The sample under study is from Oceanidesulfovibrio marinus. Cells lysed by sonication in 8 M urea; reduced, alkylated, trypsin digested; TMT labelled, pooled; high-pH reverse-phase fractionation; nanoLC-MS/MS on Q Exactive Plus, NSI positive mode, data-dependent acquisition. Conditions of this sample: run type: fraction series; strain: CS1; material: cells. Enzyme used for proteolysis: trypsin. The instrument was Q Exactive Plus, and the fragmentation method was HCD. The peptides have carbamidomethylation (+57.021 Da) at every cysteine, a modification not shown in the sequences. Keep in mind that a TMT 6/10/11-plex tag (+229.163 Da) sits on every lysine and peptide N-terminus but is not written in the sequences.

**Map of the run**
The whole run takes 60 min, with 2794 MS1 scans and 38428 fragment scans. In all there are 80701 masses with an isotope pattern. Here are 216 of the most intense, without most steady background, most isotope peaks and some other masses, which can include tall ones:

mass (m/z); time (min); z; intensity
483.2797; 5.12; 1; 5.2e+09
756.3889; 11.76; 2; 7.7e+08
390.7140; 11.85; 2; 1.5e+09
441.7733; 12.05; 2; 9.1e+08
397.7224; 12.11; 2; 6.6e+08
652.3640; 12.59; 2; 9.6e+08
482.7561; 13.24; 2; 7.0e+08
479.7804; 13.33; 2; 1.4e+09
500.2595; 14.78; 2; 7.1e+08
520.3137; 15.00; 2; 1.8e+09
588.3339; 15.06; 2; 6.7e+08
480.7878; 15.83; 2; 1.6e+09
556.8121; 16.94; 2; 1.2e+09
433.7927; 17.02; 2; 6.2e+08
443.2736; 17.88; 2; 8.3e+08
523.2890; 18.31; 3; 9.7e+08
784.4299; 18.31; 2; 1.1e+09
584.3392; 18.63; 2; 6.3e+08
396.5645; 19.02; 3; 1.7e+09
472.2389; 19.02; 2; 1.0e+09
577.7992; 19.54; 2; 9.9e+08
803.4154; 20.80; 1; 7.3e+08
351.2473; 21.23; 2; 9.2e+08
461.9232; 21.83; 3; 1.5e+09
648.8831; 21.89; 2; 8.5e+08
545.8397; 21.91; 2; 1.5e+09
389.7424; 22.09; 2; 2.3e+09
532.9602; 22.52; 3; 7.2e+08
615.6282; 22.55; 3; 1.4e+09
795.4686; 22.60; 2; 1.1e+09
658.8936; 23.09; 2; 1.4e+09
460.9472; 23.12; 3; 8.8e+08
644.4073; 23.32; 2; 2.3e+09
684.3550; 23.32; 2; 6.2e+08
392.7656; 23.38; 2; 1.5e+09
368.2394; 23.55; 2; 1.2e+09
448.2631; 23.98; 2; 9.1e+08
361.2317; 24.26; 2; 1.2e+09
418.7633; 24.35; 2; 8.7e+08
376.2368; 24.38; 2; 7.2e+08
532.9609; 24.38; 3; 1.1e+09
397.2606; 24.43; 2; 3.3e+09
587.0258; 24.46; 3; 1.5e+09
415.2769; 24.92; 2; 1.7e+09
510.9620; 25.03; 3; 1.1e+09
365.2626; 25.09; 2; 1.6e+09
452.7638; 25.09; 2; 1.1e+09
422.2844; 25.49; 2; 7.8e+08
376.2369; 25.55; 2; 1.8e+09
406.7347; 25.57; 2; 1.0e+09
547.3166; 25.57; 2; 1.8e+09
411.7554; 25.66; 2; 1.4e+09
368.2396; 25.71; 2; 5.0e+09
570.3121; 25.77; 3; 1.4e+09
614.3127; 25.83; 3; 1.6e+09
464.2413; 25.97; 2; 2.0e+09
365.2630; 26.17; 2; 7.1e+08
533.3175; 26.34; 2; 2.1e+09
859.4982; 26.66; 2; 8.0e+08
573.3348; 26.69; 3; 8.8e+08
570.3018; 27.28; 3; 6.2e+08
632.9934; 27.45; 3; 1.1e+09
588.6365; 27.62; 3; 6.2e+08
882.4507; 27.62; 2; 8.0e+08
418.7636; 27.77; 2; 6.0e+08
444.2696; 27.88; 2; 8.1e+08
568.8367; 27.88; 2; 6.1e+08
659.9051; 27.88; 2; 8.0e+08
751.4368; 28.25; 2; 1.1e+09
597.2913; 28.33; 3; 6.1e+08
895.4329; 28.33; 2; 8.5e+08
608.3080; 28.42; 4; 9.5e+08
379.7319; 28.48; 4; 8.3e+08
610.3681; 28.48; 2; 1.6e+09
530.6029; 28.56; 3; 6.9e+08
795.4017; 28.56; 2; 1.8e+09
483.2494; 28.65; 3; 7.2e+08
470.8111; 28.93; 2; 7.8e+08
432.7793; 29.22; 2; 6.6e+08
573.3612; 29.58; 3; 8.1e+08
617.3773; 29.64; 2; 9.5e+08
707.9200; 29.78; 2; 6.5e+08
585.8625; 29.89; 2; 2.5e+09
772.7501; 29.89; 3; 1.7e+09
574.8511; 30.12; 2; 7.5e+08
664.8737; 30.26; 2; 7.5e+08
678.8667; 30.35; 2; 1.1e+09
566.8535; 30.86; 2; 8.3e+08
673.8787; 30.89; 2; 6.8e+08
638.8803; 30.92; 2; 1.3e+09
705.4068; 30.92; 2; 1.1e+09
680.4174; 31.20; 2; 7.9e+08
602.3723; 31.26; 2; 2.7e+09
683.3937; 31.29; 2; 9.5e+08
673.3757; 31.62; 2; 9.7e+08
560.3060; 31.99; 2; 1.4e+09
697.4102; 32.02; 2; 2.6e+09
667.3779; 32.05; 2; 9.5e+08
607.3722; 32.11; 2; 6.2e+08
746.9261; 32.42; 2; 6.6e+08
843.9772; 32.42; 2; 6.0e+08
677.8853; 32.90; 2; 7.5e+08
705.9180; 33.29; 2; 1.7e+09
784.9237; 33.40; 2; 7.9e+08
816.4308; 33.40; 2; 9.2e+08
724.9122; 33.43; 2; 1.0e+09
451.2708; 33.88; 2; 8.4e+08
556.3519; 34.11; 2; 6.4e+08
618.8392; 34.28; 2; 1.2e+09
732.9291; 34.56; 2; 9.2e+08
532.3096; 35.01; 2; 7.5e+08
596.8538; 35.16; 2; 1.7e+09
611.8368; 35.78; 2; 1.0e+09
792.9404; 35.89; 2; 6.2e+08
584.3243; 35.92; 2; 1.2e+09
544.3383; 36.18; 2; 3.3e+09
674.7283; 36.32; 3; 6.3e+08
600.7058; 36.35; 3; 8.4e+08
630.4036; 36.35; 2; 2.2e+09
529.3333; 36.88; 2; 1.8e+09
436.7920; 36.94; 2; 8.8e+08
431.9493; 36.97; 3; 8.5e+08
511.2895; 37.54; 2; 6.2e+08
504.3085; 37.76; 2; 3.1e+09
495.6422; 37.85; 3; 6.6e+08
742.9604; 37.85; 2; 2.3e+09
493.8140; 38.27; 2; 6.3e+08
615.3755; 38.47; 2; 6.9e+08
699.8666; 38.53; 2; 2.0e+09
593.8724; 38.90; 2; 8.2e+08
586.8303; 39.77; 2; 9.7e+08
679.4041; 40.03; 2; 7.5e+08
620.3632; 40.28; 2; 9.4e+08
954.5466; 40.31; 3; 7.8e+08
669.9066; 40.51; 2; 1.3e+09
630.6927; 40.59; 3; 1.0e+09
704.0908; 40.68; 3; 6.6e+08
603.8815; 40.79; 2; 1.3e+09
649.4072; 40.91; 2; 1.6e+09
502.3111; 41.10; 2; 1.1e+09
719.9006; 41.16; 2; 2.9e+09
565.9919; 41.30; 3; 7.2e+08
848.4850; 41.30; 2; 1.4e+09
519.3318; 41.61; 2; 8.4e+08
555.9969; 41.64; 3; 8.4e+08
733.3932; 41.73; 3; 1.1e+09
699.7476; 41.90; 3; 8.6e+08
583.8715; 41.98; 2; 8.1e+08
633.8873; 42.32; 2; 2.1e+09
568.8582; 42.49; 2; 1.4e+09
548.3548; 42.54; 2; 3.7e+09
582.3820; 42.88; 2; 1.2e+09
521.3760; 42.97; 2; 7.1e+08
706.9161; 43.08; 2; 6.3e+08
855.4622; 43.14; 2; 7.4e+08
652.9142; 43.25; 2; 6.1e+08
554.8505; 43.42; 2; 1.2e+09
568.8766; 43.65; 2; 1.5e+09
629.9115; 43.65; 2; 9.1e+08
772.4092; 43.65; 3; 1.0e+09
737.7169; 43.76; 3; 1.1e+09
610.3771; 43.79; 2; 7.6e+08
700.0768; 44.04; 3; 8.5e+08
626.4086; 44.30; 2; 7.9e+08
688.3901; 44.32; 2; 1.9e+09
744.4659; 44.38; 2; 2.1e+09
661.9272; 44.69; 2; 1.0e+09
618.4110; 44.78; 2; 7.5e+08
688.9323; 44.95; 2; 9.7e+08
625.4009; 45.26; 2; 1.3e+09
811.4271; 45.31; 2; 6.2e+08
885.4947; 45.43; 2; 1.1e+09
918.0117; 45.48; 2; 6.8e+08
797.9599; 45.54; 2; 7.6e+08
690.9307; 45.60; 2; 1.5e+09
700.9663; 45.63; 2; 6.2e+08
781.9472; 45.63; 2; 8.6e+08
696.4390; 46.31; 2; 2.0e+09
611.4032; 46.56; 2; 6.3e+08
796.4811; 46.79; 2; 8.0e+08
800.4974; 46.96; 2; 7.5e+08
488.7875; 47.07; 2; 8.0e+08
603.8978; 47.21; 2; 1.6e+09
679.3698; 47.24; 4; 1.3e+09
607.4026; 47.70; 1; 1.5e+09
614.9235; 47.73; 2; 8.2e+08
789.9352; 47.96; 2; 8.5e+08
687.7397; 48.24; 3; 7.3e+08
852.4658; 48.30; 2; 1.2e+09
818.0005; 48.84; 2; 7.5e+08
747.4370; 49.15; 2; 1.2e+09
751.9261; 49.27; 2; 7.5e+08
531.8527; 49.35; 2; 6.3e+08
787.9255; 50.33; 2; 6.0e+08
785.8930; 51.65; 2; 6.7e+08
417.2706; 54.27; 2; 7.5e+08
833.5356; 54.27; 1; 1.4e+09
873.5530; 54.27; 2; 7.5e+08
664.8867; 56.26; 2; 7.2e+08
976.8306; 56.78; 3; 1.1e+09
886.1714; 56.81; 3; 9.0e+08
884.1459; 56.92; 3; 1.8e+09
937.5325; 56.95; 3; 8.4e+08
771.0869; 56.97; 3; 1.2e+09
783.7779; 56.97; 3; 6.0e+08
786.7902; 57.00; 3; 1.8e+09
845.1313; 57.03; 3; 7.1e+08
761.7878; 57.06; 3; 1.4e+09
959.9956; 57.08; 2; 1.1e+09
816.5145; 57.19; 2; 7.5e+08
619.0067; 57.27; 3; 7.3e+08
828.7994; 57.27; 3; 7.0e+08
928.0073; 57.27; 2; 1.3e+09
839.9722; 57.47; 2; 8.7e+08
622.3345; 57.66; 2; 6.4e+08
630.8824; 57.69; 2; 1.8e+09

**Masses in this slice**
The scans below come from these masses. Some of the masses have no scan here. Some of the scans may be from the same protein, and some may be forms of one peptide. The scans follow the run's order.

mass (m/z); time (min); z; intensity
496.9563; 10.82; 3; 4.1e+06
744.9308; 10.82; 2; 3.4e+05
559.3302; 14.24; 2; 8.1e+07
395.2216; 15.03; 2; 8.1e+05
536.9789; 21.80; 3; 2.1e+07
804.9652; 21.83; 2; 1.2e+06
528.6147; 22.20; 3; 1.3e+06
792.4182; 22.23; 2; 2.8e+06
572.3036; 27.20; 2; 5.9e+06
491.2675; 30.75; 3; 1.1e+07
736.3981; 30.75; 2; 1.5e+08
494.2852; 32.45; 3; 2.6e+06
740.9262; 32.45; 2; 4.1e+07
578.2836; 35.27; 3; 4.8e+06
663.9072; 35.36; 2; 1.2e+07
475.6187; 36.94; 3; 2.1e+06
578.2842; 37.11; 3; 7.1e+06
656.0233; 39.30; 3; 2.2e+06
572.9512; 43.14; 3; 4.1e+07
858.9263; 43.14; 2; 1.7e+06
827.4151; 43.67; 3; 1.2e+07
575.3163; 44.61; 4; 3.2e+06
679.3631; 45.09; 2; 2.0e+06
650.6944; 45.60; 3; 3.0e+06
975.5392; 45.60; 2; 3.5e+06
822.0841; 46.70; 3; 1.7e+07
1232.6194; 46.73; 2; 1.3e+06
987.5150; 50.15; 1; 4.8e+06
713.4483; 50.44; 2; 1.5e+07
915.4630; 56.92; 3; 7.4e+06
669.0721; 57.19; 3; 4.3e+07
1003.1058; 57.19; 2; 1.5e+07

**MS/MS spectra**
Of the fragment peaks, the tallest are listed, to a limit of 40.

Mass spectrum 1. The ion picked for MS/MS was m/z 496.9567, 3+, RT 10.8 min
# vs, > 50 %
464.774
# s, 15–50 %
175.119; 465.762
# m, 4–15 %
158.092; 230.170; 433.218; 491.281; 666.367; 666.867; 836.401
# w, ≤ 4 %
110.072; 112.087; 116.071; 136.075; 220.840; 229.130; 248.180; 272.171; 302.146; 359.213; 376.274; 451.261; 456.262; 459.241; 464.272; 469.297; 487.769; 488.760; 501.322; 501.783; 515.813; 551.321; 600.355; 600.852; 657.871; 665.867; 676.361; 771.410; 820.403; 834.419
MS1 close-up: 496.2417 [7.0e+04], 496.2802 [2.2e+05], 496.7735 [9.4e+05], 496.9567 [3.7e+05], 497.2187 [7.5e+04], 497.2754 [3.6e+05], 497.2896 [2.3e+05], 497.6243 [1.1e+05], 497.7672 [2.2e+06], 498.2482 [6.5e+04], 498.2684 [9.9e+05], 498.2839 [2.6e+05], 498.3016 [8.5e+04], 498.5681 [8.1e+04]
Peptide: NDKGEVVNR 99%
Explained peaks:
- immonium R-NH3, 112.09
- y1-NH3+, 158.09
- y1+, 175.12
- intact tag, 230.17
- b2+, 459.24
- precursor-NH3+++, 491.28
- b5++, 501.78
- y7++, 515.81
- b6++, 551.32
- b7++, 600.85
- b8++, 657.87

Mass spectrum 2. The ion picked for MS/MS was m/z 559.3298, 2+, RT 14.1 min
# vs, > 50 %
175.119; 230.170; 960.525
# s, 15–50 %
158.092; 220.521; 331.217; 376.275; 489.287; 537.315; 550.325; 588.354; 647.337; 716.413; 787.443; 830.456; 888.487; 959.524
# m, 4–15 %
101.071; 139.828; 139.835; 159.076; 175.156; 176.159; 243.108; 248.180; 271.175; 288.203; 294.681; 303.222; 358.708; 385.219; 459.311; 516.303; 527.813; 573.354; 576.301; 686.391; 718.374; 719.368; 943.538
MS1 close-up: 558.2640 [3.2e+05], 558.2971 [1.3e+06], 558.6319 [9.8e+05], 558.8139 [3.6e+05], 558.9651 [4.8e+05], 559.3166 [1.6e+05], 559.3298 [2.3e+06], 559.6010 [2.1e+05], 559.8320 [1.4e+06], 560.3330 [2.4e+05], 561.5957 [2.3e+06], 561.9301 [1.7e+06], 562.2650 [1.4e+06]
Peptide: TTGVQNIR 99%
Explained peaks:
- immonium Q, 101.07
- y1-NH3+, 158.09
- int TG, 159.08
- y1+, 175.12
- intact tag, 230.17
- int QN, 243.11
- y2-NH3+, 271.18
- y2+, 288.20
- a1+, 303.22
- b1+, 331.22
- y3-NH3+, 385.22
- b3+, 489.29
- precursor-H2O++, 550.33
- b4+, 588.35
- y6+, 686.39
- b5+, 716.41
- y7+, 787.44
- b6+, 830.46
- b7+, 943.54

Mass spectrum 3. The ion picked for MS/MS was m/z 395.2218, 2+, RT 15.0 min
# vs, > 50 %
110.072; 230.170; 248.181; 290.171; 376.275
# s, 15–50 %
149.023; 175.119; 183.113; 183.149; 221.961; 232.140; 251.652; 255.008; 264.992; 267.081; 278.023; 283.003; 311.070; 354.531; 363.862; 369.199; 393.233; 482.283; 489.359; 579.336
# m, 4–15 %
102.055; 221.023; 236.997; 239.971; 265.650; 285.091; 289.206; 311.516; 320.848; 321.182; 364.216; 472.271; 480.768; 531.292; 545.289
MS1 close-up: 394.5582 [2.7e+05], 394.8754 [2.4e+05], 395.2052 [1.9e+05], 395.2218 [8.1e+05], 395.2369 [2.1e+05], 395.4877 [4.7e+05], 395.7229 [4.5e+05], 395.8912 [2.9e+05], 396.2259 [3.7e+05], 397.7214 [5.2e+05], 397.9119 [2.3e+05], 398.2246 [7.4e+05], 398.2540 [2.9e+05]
Peptide: unknown

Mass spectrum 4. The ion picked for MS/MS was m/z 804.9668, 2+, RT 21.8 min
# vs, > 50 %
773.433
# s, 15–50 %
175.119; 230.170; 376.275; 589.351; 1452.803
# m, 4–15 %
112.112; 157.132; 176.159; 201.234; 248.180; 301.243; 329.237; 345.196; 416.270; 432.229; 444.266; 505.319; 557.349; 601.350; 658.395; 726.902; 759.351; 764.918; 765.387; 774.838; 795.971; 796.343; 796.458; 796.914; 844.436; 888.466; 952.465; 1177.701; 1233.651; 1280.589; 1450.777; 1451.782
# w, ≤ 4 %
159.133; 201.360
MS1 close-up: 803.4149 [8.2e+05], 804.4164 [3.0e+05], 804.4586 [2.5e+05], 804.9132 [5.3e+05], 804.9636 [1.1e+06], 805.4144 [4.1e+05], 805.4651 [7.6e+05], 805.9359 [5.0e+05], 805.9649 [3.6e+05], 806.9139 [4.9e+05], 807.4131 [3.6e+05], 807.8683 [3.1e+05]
Peptide: SDKWEEK 95%
Explained peaks:
- intact tag, 230.17
- y1+, 376.28
- b2+, 432.23
- y2+, 505.32
- y5++, 589.35
- y5+, 1177.70
- b6+, 1233.65

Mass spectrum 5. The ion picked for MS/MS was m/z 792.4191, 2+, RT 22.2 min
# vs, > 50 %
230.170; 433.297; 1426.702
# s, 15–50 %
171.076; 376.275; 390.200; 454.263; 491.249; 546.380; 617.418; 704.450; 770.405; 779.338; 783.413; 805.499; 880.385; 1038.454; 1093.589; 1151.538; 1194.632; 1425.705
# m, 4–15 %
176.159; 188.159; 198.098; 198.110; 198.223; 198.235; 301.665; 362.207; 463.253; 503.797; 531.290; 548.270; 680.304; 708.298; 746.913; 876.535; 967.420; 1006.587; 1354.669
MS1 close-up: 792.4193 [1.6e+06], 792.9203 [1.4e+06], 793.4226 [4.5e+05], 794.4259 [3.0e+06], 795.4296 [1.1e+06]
Peptide: CTGCATSALGK 99%
Explained peaks:
- intact tag, 230.17
- a1+, 362.21
- y1+, 376.28
- b1+, 390.20
- y2+, 433.30
- a2+, 463.25
- b2+, 491.25
- y3+, 546.38
- b3+, 548.27
- y4+, 617.42
- a4+, 680.30
- y5+, 704.45
- b4+, 708.30
- b5+, 779.34
- precursor-H2O++, 783.41
- y6+, 805.50
- y7+, 876.54
- b6+, 880.39
- b7+, 967.42
- b8+, 1038.45
- y9+, 1093.59
- b9+, 1151.54
- y10+, 1194.63

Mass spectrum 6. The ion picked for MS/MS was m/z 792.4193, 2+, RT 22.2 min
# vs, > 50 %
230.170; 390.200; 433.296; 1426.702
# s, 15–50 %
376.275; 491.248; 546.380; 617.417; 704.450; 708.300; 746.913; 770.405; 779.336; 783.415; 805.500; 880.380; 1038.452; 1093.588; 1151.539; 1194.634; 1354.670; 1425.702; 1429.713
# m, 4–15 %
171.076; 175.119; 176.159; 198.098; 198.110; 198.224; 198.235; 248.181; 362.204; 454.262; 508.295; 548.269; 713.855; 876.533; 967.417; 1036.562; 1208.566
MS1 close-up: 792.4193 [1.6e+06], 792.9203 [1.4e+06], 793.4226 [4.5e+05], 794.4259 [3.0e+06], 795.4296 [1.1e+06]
Same precursor as scan 5 and at about the same time. Recurring here: that scan's y2+, y3+, y4+, y5+, y6+, y7+, y9+ and y10+.
Peptide: CTGCATSALGK 99%
Explained peaks:
- intact tag, 230.17
- a1+, 362.20
- y1+, 376.28
- b1+, 390.20
- y2+, 433.30
- b2+, 491.25
- y3+, 546.38
- b3+, 548.27
- y4+, 617.42
- y5+, 704.45
- b4+, 708.30
- b5+, 779.34
- precursor-H2O++, 783.42
- y6+, 805.50
- y7+, 876.53
- b6+, 880.38
- b7+, 967.42
- y8+, 1036.56
- b8+, 1038.45
- y9+, 1093.59
- b9+, 1151.54
- y10+, 1194.63
- b10+, 1208.57

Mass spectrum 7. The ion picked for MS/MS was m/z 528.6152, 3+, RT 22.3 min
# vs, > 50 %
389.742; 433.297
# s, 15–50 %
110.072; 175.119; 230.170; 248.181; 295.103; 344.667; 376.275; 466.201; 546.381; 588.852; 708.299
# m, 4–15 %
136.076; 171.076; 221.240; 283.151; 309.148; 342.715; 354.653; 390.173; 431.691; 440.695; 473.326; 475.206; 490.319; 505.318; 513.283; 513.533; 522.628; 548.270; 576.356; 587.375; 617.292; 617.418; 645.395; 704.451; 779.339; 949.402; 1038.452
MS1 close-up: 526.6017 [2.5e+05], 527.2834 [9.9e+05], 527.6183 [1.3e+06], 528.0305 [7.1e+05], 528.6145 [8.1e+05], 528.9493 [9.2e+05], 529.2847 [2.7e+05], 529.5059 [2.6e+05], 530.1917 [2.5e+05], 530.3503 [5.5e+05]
The same neutral mass as scan 5, at another charge and at about the same time. Shared peaks include that scan's b4+, b5+, b8+, y1+, y2+, y3+, y4+ and y5+.
Peptide: CTGCATSALGK 99%
Explained peaks:
- intact tag, 230.17
- y1+, 376.28
- y2+, 433.30
- y3+, 546.38
- b3+, 548.27
- y4+, 617.42
- y5+, 704.45
- b4+, 708.30
- b5+, 779.34
- b7-H2O+, 949.40
- b8+, 1038.45

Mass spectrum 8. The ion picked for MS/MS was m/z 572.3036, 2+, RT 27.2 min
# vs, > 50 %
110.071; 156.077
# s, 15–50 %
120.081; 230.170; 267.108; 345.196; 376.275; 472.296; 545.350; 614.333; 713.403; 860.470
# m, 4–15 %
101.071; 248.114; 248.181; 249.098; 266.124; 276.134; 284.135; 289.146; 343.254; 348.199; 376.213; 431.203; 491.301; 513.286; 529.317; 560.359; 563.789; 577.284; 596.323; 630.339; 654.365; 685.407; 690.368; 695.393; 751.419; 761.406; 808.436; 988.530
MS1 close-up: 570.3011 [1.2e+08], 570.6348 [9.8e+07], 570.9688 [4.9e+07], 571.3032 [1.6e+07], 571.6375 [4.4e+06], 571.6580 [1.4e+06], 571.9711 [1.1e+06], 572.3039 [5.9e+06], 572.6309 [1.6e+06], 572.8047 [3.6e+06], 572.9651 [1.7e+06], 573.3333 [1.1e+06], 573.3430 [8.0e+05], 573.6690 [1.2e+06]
Peptide: DPATVFQH 99%
Explained peaks:
- immonium Q, 101.07
- immonium H, 110.07
- immonium F, 120.08
- y1+, 156.08
- intact tag, 230.17
- y2-H2O+, 266.12
- y2-NH3+, 267.11
- int FQ, 276.13
- y2+, 284.14
- b1+, 345.20
- y3+, 431.20
- b3+, 513.29
- precursor-NH3++, 563.79
- b4-H2O+, 596.32
- b4+, 614.33
- a5+, 685.41
- b5-H2O+, 695.39
- b5+, 713.40
- b6+, 860.47
- b7+, 988.53

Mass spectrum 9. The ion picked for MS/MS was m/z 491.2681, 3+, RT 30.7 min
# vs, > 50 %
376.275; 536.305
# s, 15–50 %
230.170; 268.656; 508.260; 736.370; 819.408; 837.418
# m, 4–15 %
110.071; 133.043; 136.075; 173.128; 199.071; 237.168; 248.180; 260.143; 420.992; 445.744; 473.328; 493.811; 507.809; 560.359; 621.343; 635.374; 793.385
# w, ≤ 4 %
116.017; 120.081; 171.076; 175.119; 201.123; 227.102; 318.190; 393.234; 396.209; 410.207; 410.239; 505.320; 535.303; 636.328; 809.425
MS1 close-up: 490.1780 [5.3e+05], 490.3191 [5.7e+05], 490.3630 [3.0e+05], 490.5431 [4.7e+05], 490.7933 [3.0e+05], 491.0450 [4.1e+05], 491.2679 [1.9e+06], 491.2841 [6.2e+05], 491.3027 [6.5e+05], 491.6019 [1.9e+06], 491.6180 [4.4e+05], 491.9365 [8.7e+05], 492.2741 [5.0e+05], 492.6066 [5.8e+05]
Peptide: YDLDTVCK 99%
Explained peaks:
- immonium C(cam), 133.04
- immonium Y, 136.08
- int TV-CO, 173.13
- int TV, 201.12
- intact tag, 230.17
- y2-NH3++, 260.14
- y2++, 268.66
- y3++, 318.19
- y1+, 376.28
- b1+, 393.23
- b2+, 508.26
- y2+, 536.31
- b3+, 621.34
- y3+, 635.37
- b4+, 736.37
- a5+, 809.43
- b5-H2O+, 819.41
- b5+, 837.42

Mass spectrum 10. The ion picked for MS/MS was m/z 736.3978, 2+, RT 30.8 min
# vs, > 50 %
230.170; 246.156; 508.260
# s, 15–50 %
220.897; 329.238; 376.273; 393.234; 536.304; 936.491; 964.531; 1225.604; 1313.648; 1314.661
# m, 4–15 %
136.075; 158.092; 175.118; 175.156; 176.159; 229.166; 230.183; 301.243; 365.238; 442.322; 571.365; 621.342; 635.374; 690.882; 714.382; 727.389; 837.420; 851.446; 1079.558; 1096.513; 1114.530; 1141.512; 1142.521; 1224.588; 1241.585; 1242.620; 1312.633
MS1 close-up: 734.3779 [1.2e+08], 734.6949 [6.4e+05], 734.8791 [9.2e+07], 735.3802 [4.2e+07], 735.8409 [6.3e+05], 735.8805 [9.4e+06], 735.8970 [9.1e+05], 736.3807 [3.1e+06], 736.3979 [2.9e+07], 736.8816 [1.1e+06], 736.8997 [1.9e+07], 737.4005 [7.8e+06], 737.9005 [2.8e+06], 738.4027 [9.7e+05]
Same neutral mass as scan 9, in a different charge state and at about the same time. Recurring here: scan 9's b1+, b2+, b3+, b5+, y1+, y2+ and y3+.
Peptide: YDLDTVCK 99%
Explained peaks:
- immonium Y, 136.08
- intact tag, 230.17
- a1+, 365.24
- y1+, 376.27
- b1+, 393.23
- b2+, 508.26
- y2+, 536.30
- b3+, 621.34
- y3+, 635.37
- precursor-H2O++, 727.39
- b5+, 837.42
- y5+, 851.45
- b6+, 936.49
- y6+, 964.53
- y7+, 1079.56
- b7+, 1096.51

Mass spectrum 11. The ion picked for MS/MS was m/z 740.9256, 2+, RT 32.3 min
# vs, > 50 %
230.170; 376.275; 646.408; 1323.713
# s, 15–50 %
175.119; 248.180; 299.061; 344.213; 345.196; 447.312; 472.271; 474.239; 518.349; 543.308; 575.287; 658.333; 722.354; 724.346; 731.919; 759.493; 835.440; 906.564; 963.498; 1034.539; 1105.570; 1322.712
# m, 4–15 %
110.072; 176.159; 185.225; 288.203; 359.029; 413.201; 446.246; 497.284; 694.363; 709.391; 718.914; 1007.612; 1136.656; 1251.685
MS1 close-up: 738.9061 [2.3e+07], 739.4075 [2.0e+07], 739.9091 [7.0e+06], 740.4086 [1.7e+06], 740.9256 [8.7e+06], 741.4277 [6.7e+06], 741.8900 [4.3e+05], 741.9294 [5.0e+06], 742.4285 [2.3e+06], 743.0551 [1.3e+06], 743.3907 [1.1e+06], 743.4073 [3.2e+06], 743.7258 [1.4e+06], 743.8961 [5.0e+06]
Peptide: DETFIQAAK 99%
Explained peaks:
- intact tag, 230.17
- b1+, 345.20
- y1+, 376.28
- a2+, 446.25
- y2+, 447.31
- b2+, 474.24
- y3+, 518.35
- b3+, 575.29
- y4+, 646.41
- a4+, 694.36
- b4+, 722.35
- precursor-H2O++, 731.92
- y5+, 759.49
- b5+, 835.44
- y6+, 906.56
- b6+, 963.50
- y7+, 1007.61
- b7+, 1034.54
- b8+, 1105.57
- y8+, 1136.66

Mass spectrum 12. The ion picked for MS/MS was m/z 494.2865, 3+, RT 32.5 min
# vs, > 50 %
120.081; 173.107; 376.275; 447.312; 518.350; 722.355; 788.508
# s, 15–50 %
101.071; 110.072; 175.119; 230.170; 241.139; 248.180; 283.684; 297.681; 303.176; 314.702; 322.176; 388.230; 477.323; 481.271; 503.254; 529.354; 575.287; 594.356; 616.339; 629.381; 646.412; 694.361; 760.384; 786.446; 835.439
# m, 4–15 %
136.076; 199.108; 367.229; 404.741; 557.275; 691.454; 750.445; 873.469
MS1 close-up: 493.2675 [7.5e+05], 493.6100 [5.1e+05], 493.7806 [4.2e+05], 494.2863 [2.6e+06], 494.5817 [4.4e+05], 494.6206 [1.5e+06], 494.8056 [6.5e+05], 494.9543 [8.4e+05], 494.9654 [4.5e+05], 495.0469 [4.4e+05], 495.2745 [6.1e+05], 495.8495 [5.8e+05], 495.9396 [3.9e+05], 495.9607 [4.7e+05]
Same neutral mass as scan 11, at another charge and at about the same time. Shared peaks include that scan's b3+, b4+, b5+, y1+, y2+, y3+ and y4+.
Peptide: DETFIQAAK 99%
Explained peaks:
- immonium Q, 101.07
- immonium F, 120.08
- intact tag, 230.17
- y1+, 376.28
- y2+, 447.31
- y3+, 518.35
- b3-H2O+, 557.28
- b3+, 575.29
- y4-NH3+, 629.38
- y4+, 646.41
- a4+, 694.36
- b4+, 722.36
- b5+, 835.44

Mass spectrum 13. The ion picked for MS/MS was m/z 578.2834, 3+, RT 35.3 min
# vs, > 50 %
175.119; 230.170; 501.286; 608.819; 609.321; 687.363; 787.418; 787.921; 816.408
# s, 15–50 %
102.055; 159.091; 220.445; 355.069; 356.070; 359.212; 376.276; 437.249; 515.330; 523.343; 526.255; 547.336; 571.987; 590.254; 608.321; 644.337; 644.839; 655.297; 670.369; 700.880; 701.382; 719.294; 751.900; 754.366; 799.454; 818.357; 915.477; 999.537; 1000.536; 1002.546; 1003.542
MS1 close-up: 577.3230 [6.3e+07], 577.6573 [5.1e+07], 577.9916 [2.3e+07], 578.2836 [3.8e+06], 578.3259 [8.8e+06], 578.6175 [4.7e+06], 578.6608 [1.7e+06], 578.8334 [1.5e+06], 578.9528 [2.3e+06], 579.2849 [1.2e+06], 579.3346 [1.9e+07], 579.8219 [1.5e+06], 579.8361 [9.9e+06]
Peptide: GVDWEVVEMM[Oxidation]HR 65%; GVDWEVVEM[Oxidation]MHR 35%
Explained peaks, taking the likeliest candidate:
- immonium E, 102.06
- immonium W, 159.09
- y1+, 175.12
- intact tag, 230.17
- b3+, 501.29
- y4-CH4SO+, 526.26
- y4+, 590.25
- y5-CH4SO+, 655.30
- b4+, 687.36
- y5+, 719.29
- y6-CH4SO+, 754.37
- b5+, 816.41
- y6+, 818.36
- b6+, 915.48

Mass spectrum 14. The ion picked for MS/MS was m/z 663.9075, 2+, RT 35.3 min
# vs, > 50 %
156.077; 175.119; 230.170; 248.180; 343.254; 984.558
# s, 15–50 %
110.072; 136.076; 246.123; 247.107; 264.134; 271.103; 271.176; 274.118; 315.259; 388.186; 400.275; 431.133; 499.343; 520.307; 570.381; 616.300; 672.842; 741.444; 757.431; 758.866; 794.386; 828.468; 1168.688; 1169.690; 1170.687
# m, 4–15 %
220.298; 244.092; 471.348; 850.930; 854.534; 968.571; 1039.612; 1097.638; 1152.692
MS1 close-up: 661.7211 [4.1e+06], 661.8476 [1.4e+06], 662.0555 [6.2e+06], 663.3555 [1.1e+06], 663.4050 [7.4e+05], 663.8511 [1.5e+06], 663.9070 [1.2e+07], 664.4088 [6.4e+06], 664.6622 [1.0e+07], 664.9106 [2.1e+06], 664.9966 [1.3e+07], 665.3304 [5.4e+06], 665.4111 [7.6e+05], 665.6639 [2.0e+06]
Peptide: IGVAGGGINALR 99%
Explained peaks:
- y1+, 175.12
- intact tag, 230.17
- y2-NH3+, 271.18
- a1+, 315.26
- b1+, 343.25
- b2+, 400.28
- a3+, 471.35
- b3+, 499.34
- b4+, 570.38
- b7+, 741.44
- y8+, 757.43
- y9+, 828.47
- b8+, 854.53
- b9+, 968.57
- y11+, 984.56
- b10+, 1039.61
- b11+, 1152.69

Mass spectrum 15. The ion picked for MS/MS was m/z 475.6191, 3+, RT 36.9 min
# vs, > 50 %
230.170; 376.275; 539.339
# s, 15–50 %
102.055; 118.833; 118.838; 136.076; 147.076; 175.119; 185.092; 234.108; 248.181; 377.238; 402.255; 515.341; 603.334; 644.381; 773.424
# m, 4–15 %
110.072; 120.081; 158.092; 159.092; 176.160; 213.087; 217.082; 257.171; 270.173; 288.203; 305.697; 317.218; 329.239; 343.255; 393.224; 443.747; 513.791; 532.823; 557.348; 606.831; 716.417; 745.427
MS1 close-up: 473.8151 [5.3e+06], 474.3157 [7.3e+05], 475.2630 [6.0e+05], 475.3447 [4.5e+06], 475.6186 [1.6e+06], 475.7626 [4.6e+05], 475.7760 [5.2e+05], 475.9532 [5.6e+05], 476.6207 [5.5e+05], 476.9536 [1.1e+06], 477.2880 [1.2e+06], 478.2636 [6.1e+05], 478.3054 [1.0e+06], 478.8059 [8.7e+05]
Peptide: TALEEIYK 99%
Explained peaks:
- immonium E, 102.06
- immonium Y, 136.08
- intact tag, 230.17
- y2++, 270.17
- y1+, 376.28
- b2+, 402.26
- b3+, 515.34
- y2+, 539.34
- b4+, 644.38
- a5+, 745.43
- b5+, 773.42

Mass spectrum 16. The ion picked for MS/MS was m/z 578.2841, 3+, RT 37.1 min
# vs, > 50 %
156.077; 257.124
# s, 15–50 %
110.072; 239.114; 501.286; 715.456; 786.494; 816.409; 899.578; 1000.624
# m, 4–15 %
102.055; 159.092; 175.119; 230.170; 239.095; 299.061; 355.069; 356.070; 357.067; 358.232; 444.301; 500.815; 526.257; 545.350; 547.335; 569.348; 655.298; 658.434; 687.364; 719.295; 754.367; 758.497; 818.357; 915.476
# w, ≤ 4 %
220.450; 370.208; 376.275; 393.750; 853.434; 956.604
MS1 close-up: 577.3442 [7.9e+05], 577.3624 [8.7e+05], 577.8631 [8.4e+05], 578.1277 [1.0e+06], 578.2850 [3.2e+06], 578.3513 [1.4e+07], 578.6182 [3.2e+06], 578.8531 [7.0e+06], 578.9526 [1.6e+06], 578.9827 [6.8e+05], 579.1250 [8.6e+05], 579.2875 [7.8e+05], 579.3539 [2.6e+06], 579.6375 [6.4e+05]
Peptide: GVDWEVVEMM[Oxidation]HR 55%; GVDWEVVEM[Oxidation]MHR 45%
Explained peaks, taking the likeliest candidate:
- immonium E, 102.06
- immonium H, 110.07
- immonium W, 159.09
- y1+, 175.12
- intact tag, 230.17
- b3+, 501.29
- y4-CH4SO+, 526.26
- y5-CH4SO+, 655.30
- b4+, 687.36
- y5+, 719.30
- y6-CH4SO+, 754.37
- b5+, 816.41
- y6+, 818.36
- y7-CH4SO+, 853.43
- b6+, 915.48

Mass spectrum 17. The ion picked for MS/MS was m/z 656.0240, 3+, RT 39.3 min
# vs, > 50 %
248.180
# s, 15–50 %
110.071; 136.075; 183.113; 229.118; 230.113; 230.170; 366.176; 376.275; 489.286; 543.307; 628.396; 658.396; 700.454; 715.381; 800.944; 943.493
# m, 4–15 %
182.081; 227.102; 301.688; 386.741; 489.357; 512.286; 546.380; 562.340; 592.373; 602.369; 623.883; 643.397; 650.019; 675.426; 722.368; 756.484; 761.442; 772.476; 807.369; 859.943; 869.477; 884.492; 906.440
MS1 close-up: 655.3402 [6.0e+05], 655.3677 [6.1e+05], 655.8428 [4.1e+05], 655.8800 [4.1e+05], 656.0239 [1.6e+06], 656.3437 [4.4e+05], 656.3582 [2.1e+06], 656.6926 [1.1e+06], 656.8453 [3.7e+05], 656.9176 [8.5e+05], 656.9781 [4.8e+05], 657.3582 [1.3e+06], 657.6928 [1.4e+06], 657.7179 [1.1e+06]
Peptide: LVTDPEYM[Oxidation]PADIK 99%
Explained peaks:
- immonium Y, 136.08
- intact tag, 230.17
- y1+, 376.28
- y5++, 386.74
- y2+, 489.36
- precursor-H2O+++, 650.02
- b4+, 658.40
- y4+, 675.43
- y5+, 772.48
- b6+, 884.49

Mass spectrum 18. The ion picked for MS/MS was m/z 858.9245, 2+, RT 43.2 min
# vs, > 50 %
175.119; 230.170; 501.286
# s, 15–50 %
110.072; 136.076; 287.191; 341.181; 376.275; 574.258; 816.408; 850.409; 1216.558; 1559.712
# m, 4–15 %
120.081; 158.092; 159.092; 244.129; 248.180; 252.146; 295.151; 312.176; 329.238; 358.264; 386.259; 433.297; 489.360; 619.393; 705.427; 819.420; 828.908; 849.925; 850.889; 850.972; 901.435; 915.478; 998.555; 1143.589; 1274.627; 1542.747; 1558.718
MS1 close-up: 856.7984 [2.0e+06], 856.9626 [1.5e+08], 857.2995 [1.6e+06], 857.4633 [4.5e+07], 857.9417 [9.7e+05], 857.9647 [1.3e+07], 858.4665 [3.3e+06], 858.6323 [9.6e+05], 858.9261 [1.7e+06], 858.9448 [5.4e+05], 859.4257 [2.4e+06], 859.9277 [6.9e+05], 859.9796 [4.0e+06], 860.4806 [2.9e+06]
Peptide: GVDWEVVEMMHR 99%
Explained peaks:
- immonium H, 110.07
- y1-NH3+, 158.09
- immonium W, 159.09
- y1+, 175.12
- intact tag, 230.17
- b1+, 287.19
- y2-NH3+, 295.15
- y2+, 312.18
- a2+, 358.26
- b2+, 386.26
- b3+, 501.29
- y4+, 574.26
- b5+, 816.41
- precursor-H2O++, 849.93
- precursor-NH3++, 850.41
- y7+, 901.44
- b6+, 915.48
- b8+, 1143.59
- y9+, 1216.56
- b9+, 1274.63

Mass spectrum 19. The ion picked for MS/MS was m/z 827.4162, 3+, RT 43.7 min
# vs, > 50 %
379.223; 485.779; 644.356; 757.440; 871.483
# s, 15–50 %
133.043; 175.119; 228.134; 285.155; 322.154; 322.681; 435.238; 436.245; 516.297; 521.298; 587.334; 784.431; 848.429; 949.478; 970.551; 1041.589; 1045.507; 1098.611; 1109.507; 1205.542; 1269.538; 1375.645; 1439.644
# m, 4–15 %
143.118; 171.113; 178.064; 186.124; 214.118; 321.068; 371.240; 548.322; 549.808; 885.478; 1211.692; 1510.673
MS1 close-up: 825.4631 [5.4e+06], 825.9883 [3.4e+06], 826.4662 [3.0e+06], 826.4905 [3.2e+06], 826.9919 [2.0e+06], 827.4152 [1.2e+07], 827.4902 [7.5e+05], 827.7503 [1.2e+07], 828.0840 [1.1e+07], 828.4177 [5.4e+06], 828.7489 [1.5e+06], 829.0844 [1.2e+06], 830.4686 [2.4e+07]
Peptide: SAGAAGINVAGLCCTGNELLM[Oxidation]R 99%
Explained peaks:
- immonium C(cam), 133.04
- int GI-CO, 143.12
- int GI, 171.11
- y1+, 175.12
- int NV-CO, 186.12
- int NV, 214.12
- int IN, 228.13
- int GIN, 285.16
- int CC, 321.07
- y2+, 322.15
- y3-CH4SO+, 371.24
- y3+, 435.24
- b4+, 516.30
- y4+, 548.32
- b5+, 587.33
- b6+, 644.36
- b7+, 757.44
- y7-CH4SO+, 784.43
- y7+, 848.43
- b8+, 871.48
- y8-CH4SO+, 885.48
- y8+, 949.48
- b9+, 970.55
- b10+, 1041.59
- y9-CH4SO+, 1045.51
- b11+, 1098.61
- y9+, 1109.51
- y10-CH4SO+, 1205.54
- b12+, 1211.69
- y10+, 1269.54
- y12-CH4SO+, 1375.65
- y12+, 1439.64
- y13+, 1510.67

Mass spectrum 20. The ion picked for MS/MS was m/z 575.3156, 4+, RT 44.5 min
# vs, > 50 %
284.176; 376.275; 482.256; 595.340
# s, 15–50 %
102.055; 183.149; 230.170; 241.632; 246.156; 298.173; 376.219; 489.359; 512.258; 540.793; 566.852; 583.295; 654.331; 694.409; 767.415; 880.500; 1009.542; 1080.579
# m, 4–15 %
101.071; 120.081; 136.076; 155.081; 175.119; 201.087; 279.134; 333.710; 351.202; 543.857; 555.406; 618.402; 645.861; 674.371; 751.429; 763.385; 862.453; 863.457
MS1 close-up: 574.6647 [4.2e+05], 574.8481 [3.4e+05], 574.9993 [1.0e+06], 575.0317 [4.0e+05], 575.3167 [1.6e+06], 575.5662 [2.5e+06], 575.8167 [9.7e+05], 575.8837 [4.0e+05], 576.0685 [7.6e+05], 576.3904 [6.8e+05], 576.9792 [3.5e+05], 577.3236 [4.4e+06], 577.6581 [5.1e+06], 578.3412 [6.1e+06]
Peptide: HDIVGAEGPIAELIAAHEAR 99%
Explained peaks:
- immonium E, 102.06
- int GP, 155.08
- y1+, 175.12
- int AE, 201.09
- intact tag, 230.17
- b2++, 241.63
- y2+, 246.16
- b3++, 298.17
- b5++, 376.22
- b2+, 482.26
- y4+, 512.26
- y10++, 540.79
- y5+, 583.30
- b3+, 595.34
- y12++, 645.86
- y6+, 654.33
- y13++, 674.37
- b4+, 694.41
- b5+, 751.43
- y7+, 767.42
- y8+, 880.50
- y9+, 1009.54
- y10+, 1080.58

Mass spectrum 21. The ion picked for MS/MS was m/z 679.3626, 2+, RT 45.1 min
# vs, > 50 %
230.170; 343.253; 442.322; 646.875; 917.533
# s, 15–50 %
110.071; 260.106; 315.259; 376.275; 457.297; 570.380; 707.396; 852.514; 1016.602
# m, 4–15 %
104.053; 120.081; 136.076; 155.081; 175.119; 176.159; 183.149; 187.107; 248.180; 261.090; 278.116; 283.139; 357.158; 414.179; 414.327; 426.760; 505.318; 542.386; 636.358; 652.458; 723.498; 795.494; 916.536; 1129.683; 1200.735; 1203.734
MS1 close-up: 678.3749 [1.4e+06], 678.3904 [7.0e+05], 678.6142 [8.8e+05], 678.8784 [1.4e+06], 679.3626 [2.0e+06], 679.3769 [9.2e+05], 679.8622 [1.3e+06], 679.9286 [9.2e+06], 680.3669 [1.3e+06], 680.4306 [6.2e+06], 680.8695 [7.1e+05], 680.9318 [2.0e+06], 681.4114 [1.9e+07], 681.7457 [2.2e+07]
Peptide: VQIPQGPMQM 90%
Explained peaks:
- immonium M, 104.05
- intact tag, 230.17
- y2-H2O+, 260.11
- y2-NH3+, 261.09
- y2+, 278.12
- b2+, 457.30
- a3+, 542.39
- b3+, 570.38
- b5+, 795.49
- b6+, 852.51

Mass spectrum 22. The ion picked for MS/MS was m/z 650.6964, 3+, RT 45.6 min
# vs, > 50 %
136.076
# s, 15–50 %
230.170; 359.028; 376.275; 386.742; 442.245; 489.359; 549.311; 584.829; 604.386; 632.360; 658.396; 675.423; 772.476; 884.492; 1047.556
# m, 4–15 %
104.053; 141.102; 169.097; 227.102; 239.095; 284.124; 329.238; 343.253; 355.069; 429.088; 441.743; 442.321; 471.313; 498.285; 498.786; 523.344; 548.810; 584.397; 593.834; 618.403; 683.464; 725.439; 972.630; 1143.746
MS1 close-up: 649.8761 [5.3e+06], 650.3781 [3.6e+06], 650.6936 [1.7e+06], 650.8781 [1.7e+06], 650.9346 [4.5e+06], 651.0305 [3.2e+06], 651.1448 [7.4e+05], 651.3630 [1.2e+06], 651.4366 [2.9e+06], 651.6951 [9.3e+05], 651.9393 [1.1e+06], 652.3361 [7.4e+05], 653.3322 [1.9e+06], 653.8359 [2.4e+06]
Against scan 17, the neutral mass is about 15.98 Da lighter. Recurring here: that scan's b4+, b6+, y1+, y2+, y4+, y5+ and y5++.
Peptide: LVTDPEYMPADIK 99%
Explained peaks:
- immonium M, 104.05
- immonium Y, 136.08
- int PA-CO, 141.10
- int PA, 169.10
- int PE, 227.10
- intact tag, 230.17
- int PAD, 284.12
- b1+, 343.25
- y1+, 376.28
- y5++, 386.74
- b2+, 442.32
- y2+, 489.36
- y3+, 604.39
- b4+, 658.40
- y4+, 675.42
- y5+, 772.48
- b6+, 884.49
- b7+, 1047.56

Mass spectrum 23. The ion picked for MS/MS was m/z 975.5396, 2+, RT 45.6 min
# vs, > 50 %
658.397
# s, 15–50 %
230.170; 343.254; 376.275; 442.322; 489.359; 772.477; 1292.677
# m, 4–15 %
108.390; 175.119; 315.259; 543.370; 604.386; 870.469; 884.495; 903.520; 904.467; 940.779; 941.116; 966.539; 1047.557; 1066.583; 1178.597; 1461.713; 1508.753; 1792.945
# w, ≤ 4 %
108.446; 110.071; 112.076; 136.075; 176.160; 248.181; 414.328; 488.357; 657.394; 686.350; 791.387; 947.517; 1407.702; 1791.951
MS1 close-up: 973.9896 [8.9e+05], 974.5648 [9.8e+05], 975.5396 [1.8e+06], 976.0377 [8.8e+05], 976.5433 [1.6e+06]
Same neutral mass as scan 22, in a different charge state and at about the same time. Recurring here: scan 22's b2+, b4+, b6+, b7+, y1+, y2+, y3+ and y5+.
Peptide: LVTDPEYMPADIK 99%
Explained peaks:
- immonium Y, 136.08
- intact tag, 230.17
- a1+, 315.26
- b1+, 343.25
- y1+, 376.28
- a2+, 414.33
- b2+, 442.32
- y2+, 489.36
- b3+, 543.37
- y3+, 604.39
- b4+, 658.40
- y5+, 772.48
- b6+, 884.50
- y6+, 903.52
- precursor-H2O++, 966.54
- b7+, 1047.56
- y7+, 1066.58
- b8+, 1178.60
- y9+, 1292.68
- y10+, 1407.70
- b11+, 1461.71
- y11+, 1508.75

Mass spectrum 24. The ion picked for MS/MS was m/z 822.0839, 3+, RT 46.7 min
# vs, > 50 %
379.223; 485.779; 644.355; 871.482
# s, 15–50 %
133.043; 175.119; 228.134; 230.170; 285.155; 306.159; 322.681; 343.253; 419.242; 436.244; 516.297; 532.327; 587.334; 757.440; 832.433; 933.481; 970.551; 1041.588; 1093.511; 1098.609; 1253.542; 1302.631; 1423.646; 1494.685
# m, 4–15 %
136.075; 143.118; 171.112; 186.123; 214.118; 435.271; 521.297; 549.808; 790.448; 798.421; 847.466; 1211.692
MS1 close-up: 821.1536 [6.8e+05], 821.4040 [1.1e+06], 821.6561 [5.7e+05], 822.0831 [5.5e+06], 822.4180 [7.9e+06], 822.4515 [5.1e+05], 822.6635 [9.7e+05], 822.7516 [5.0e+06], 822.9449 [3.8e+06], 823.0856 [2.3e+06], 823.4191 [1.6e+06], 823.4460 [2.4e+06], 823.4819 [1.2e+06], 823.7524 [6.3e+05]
Relative to scan 19, this peptide measures about 16.00 Da lighter. Recurring here: scan 19's b6+, b7+, b8+, b9+, b10+, b11+, b12+ and y1+. Shifted by that mass: scan 19's y2+ to 306.16, y3+ to 419.24, y4+ to 532.33, y7+ to 832.43, y8+ to 933.48.
Peptide: SAGAAGINVAGLCCTGNELLMR 99%
Explained peaks:
- immonium C(cam), 133.04
- int GI-CO, 143.12
- int GI, 171.11
- y1+, 175.12
- int NV-CO, 186.12
- int NV, 214.12
- int IN, 228.13
- intact tag, 230.17
- int GIN, 285.16
- y2+, 306.16
- y3+, 419.24
- b4+, 516.30
- y4+, 532.33
- b5+, 587.33
- b6+, 644.36
- b7+, 757.44
- y7+, 832.43
- b8+, 871.48
- y8+, 933.48
- b9+, 970.55
- b10+, 1041.59
- y9+, 1093.51
- b11+, 1098.61
- b12+, 1211.69
- y10+, 1253.54
- y12+, 1423.65
- y13+, 1494.69

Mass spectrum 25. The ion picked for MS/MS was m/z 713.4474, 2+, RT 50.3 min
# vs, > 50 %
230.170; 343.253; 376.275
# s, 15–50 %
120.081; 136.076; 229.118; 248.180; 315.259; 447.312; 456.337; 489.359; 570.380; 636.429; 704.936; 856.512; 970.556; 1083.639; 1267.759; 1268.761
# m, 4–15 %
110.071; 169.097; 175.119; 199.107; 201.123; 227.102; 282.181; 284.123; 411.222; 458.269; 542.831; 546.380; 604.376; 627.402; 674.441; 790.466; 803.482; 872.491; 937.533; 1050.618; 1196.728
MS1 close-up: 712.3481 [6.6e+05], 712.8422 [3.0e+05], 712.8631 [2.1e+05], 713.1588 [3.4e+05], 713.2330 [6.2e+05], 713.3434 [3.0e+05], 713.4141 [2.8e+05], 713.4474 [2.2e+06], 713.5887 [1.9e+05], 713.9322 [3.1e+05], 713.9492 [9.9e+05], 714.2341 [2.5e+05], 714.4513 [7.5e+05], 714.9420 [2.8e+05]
Peptide: LINGYFLK 99%
Explained peaks:
- immonium F, 120.08
- immonium Y, 136.08
- intact tag, 230.17
- a1+, 315.26
- b1+, 343.25
- y1+, 376.28
- b2+, 456.34
- y2+, 489.36
- b3+, 570.38
- b4+, 627.40
- y3+, 636.43
- precursor-NH3++, 704.94
- b5+, 790.47
- y5+, 856.51
- b6+, 937.53
- y6+, 970.56
- b7+, 1050.62
- y7+, 1083.64

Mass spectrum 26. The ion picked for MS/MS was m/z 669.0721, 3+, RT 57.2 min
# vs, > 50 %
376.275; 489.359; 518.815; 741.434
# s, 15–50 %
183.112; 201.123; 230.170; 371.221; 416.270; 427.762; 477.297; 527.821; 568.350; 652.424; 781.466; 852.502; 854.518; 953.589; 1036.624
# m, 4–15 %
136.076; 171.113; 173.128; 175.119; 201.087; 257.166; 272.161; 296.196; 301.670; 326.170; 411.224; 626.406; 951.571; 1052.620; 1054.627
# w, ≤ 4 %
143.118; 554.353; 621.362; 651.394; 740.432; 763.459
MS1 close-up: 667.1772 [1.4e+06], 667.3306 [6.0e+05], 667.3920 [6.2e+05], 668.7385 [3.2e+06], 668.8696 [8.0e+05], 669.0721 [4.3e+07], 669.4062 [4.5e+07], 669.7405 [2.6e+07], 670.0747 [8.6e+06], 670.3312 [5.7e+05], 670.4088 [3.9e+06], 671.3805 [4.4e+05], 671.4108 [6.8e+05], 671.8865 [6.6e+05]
Peptide: SVPIDLVTVAEYLK 99%
Explained peaks:
- immonium Y, 136.08
- int VA-CO, 143.12
- int VA, 171.11
- int VT-CO, 173.13
- int VT-H2O, 183.11
- int AE, 201.09
- int VT, 201.12
- intact tag, 230.17
- int TVA, 272.16
- int PID, 326.17
- y1+, 376.28
- b2+, 416.27
- y2+, 489.36
- b4+, 626.41
- y3+, 652.42
- b5+, 741.43
- y4-H2O+, 763.46
- y4+, 781.47
- y5+, 852.50
- b6+, 854.52
- y6+, 951.57
- b7+, 953.59
- b8-H2O+, 1036.62
- y7+, 1052.62
- b8+, 1054.63

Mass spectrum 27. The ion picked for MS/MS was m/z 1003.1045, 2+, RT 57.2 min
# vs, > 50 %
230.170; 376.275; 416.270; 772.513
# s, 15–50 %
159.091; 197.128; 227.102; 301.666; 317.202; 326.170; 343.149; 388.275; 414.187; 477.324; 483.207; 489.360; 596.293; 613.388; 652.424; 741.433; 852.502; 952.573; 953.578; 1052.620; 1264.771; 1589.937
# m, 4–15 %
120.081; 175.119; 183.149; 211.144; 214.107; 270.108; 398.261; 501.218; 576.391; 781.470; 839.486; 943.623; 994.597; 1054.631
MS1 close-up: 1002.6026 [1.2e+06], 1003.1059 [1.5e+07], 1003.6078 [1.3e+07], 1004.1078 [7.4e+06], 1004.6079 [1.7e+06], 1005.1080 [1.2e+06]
The same neutral mass as scan 26, at another charge and at about the same time. Shared peaks include that scan's b7+, b8+, y1+, y2+, y3+, y4+, y5+ and y7+.
Peptide: SVPIDLVTVAEYLK 99%
Explained peaks:
- int PI-CO, 183.15
- int VP, 197.13
- int PI, 211.14
- intact tag, 230.17
- b1+, 317.20
- int PID, 326.17
- y1+, 376.28
- a2+, 388.28
- b2-H2O+, 398.26
- b2+, 416.27
- y2+, 489.36
- y3+, 652.42
- b5+, 741.43
- y4+, 781.47
- y5+, 852.50
- b7+, 953.58
- precursor-NH3++, 994.60
- y7+, 1052.62
- b8+, 1054.63
- y9+, 1264.77
- y12+, 1589.94

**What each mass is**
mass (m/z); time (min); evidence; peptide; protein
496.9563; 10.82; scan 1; NDKGEVVNR; fdnG
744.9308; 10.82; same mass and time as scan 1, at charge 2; NDKGEVVNR; fdnG
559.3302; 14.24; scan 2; TTGVQNIR; fdnG
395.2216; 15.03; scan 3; unknown; -
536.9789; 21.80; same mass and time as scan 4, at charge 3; SDKWEEK; fdnG
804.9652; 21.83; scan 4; SDKWEEK; fdnG
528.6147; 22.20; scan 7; CTGCATSALGK; cooS
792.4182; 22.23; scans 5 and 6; CTGCATSALGK; cooS
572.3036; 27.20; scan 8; DPATVFQH; fdnG
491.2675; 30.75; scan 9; YDLDTVCK; fdnG
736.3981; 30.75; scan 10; YDLDTVCK; fdnG
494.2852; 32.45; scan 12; DETFIQAAK; cooS
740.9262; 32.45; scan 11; DETFIQAAK; cooS
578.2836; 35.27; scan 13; GVDWEVVEMM[Oxidation]HR (site uncertain); cooS
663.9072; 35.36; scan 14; IGVAGGGINALR; fdnG
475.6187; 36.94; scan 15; TALEEIYK; fdnG
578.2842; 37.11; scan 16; GVDWEVVEMM[Oxidation]HR (site uncertain); cooS
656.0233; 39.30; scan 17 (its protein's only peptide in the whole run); LVTDPEYM[Oxidation]PADIK; Amidoligase (A0ABX6NKA6) (rests on one peptide)
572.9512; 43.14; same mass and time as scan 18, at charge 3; GVDWEVVEMMHR; cooS
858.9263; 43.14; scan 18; GVDWEVVEMMHR; cooS
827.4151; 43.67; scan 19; SAGAAGINVAGLCCTGNELLM[Oxidation]R; cooS
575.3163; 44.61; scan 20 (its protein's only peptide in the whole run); HDIVGAEGPIAELIAAHEAR; YkgJ family cysteine cluster protein (A0ABX6NKD9) (rests on one peptide)
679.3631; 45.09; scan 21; VQIPQGPMQM; cooS
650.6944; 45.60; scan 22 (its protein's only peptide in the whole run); LVTDPEYMPADIK; Amidoligase (A0ABX6NKA6) (rests on one peptide)
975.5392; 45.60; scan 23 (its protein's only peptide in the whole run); LVTDPEYMPADIK; Amidoligase (A0ABX6NKA6) (rests on one peptide)
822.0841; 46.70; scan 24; SAGAAGINVAGLCCTGNELLMR; cooS
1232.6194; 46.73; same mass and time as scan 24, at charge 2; SAGAAGINVAGLCCTGNELLMR; cooS
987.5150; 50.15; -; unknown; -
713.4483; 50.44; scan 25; LINGYFLK; fdnG
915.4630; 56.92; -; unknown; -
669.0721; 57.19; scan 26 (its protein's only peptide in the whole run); SVPIDLVTVAEYLK; dnaB (rests on one peptide)
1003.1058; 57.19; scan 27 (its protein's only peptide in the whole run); SVPIDLVTVAEYLK; dnaB (rests on one peptide)

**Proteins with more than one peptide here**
- Scans 1, 2, 4, 8, 9, 10, 14, 15 and 25: 8 peptides of Formate dehydrogenase-N subunit alpha (fdnG, A0A6P1ZH23). These scans cover residues 115-121, 146-154, 352-359, 367-374, 381-388, 412-419, 431-442 and 688-695 of its 1004 residues.
- Scans 5, 6, 7, 11, 12, 13, 16, 18, 19, 21 and 24: 5 peptides of Carbon monoxide dehydrogenase (cooS, A0ABX6NDV2). These scans cover residues 189-200, 280-310, 401-410 and 475-485 of its 628 residues.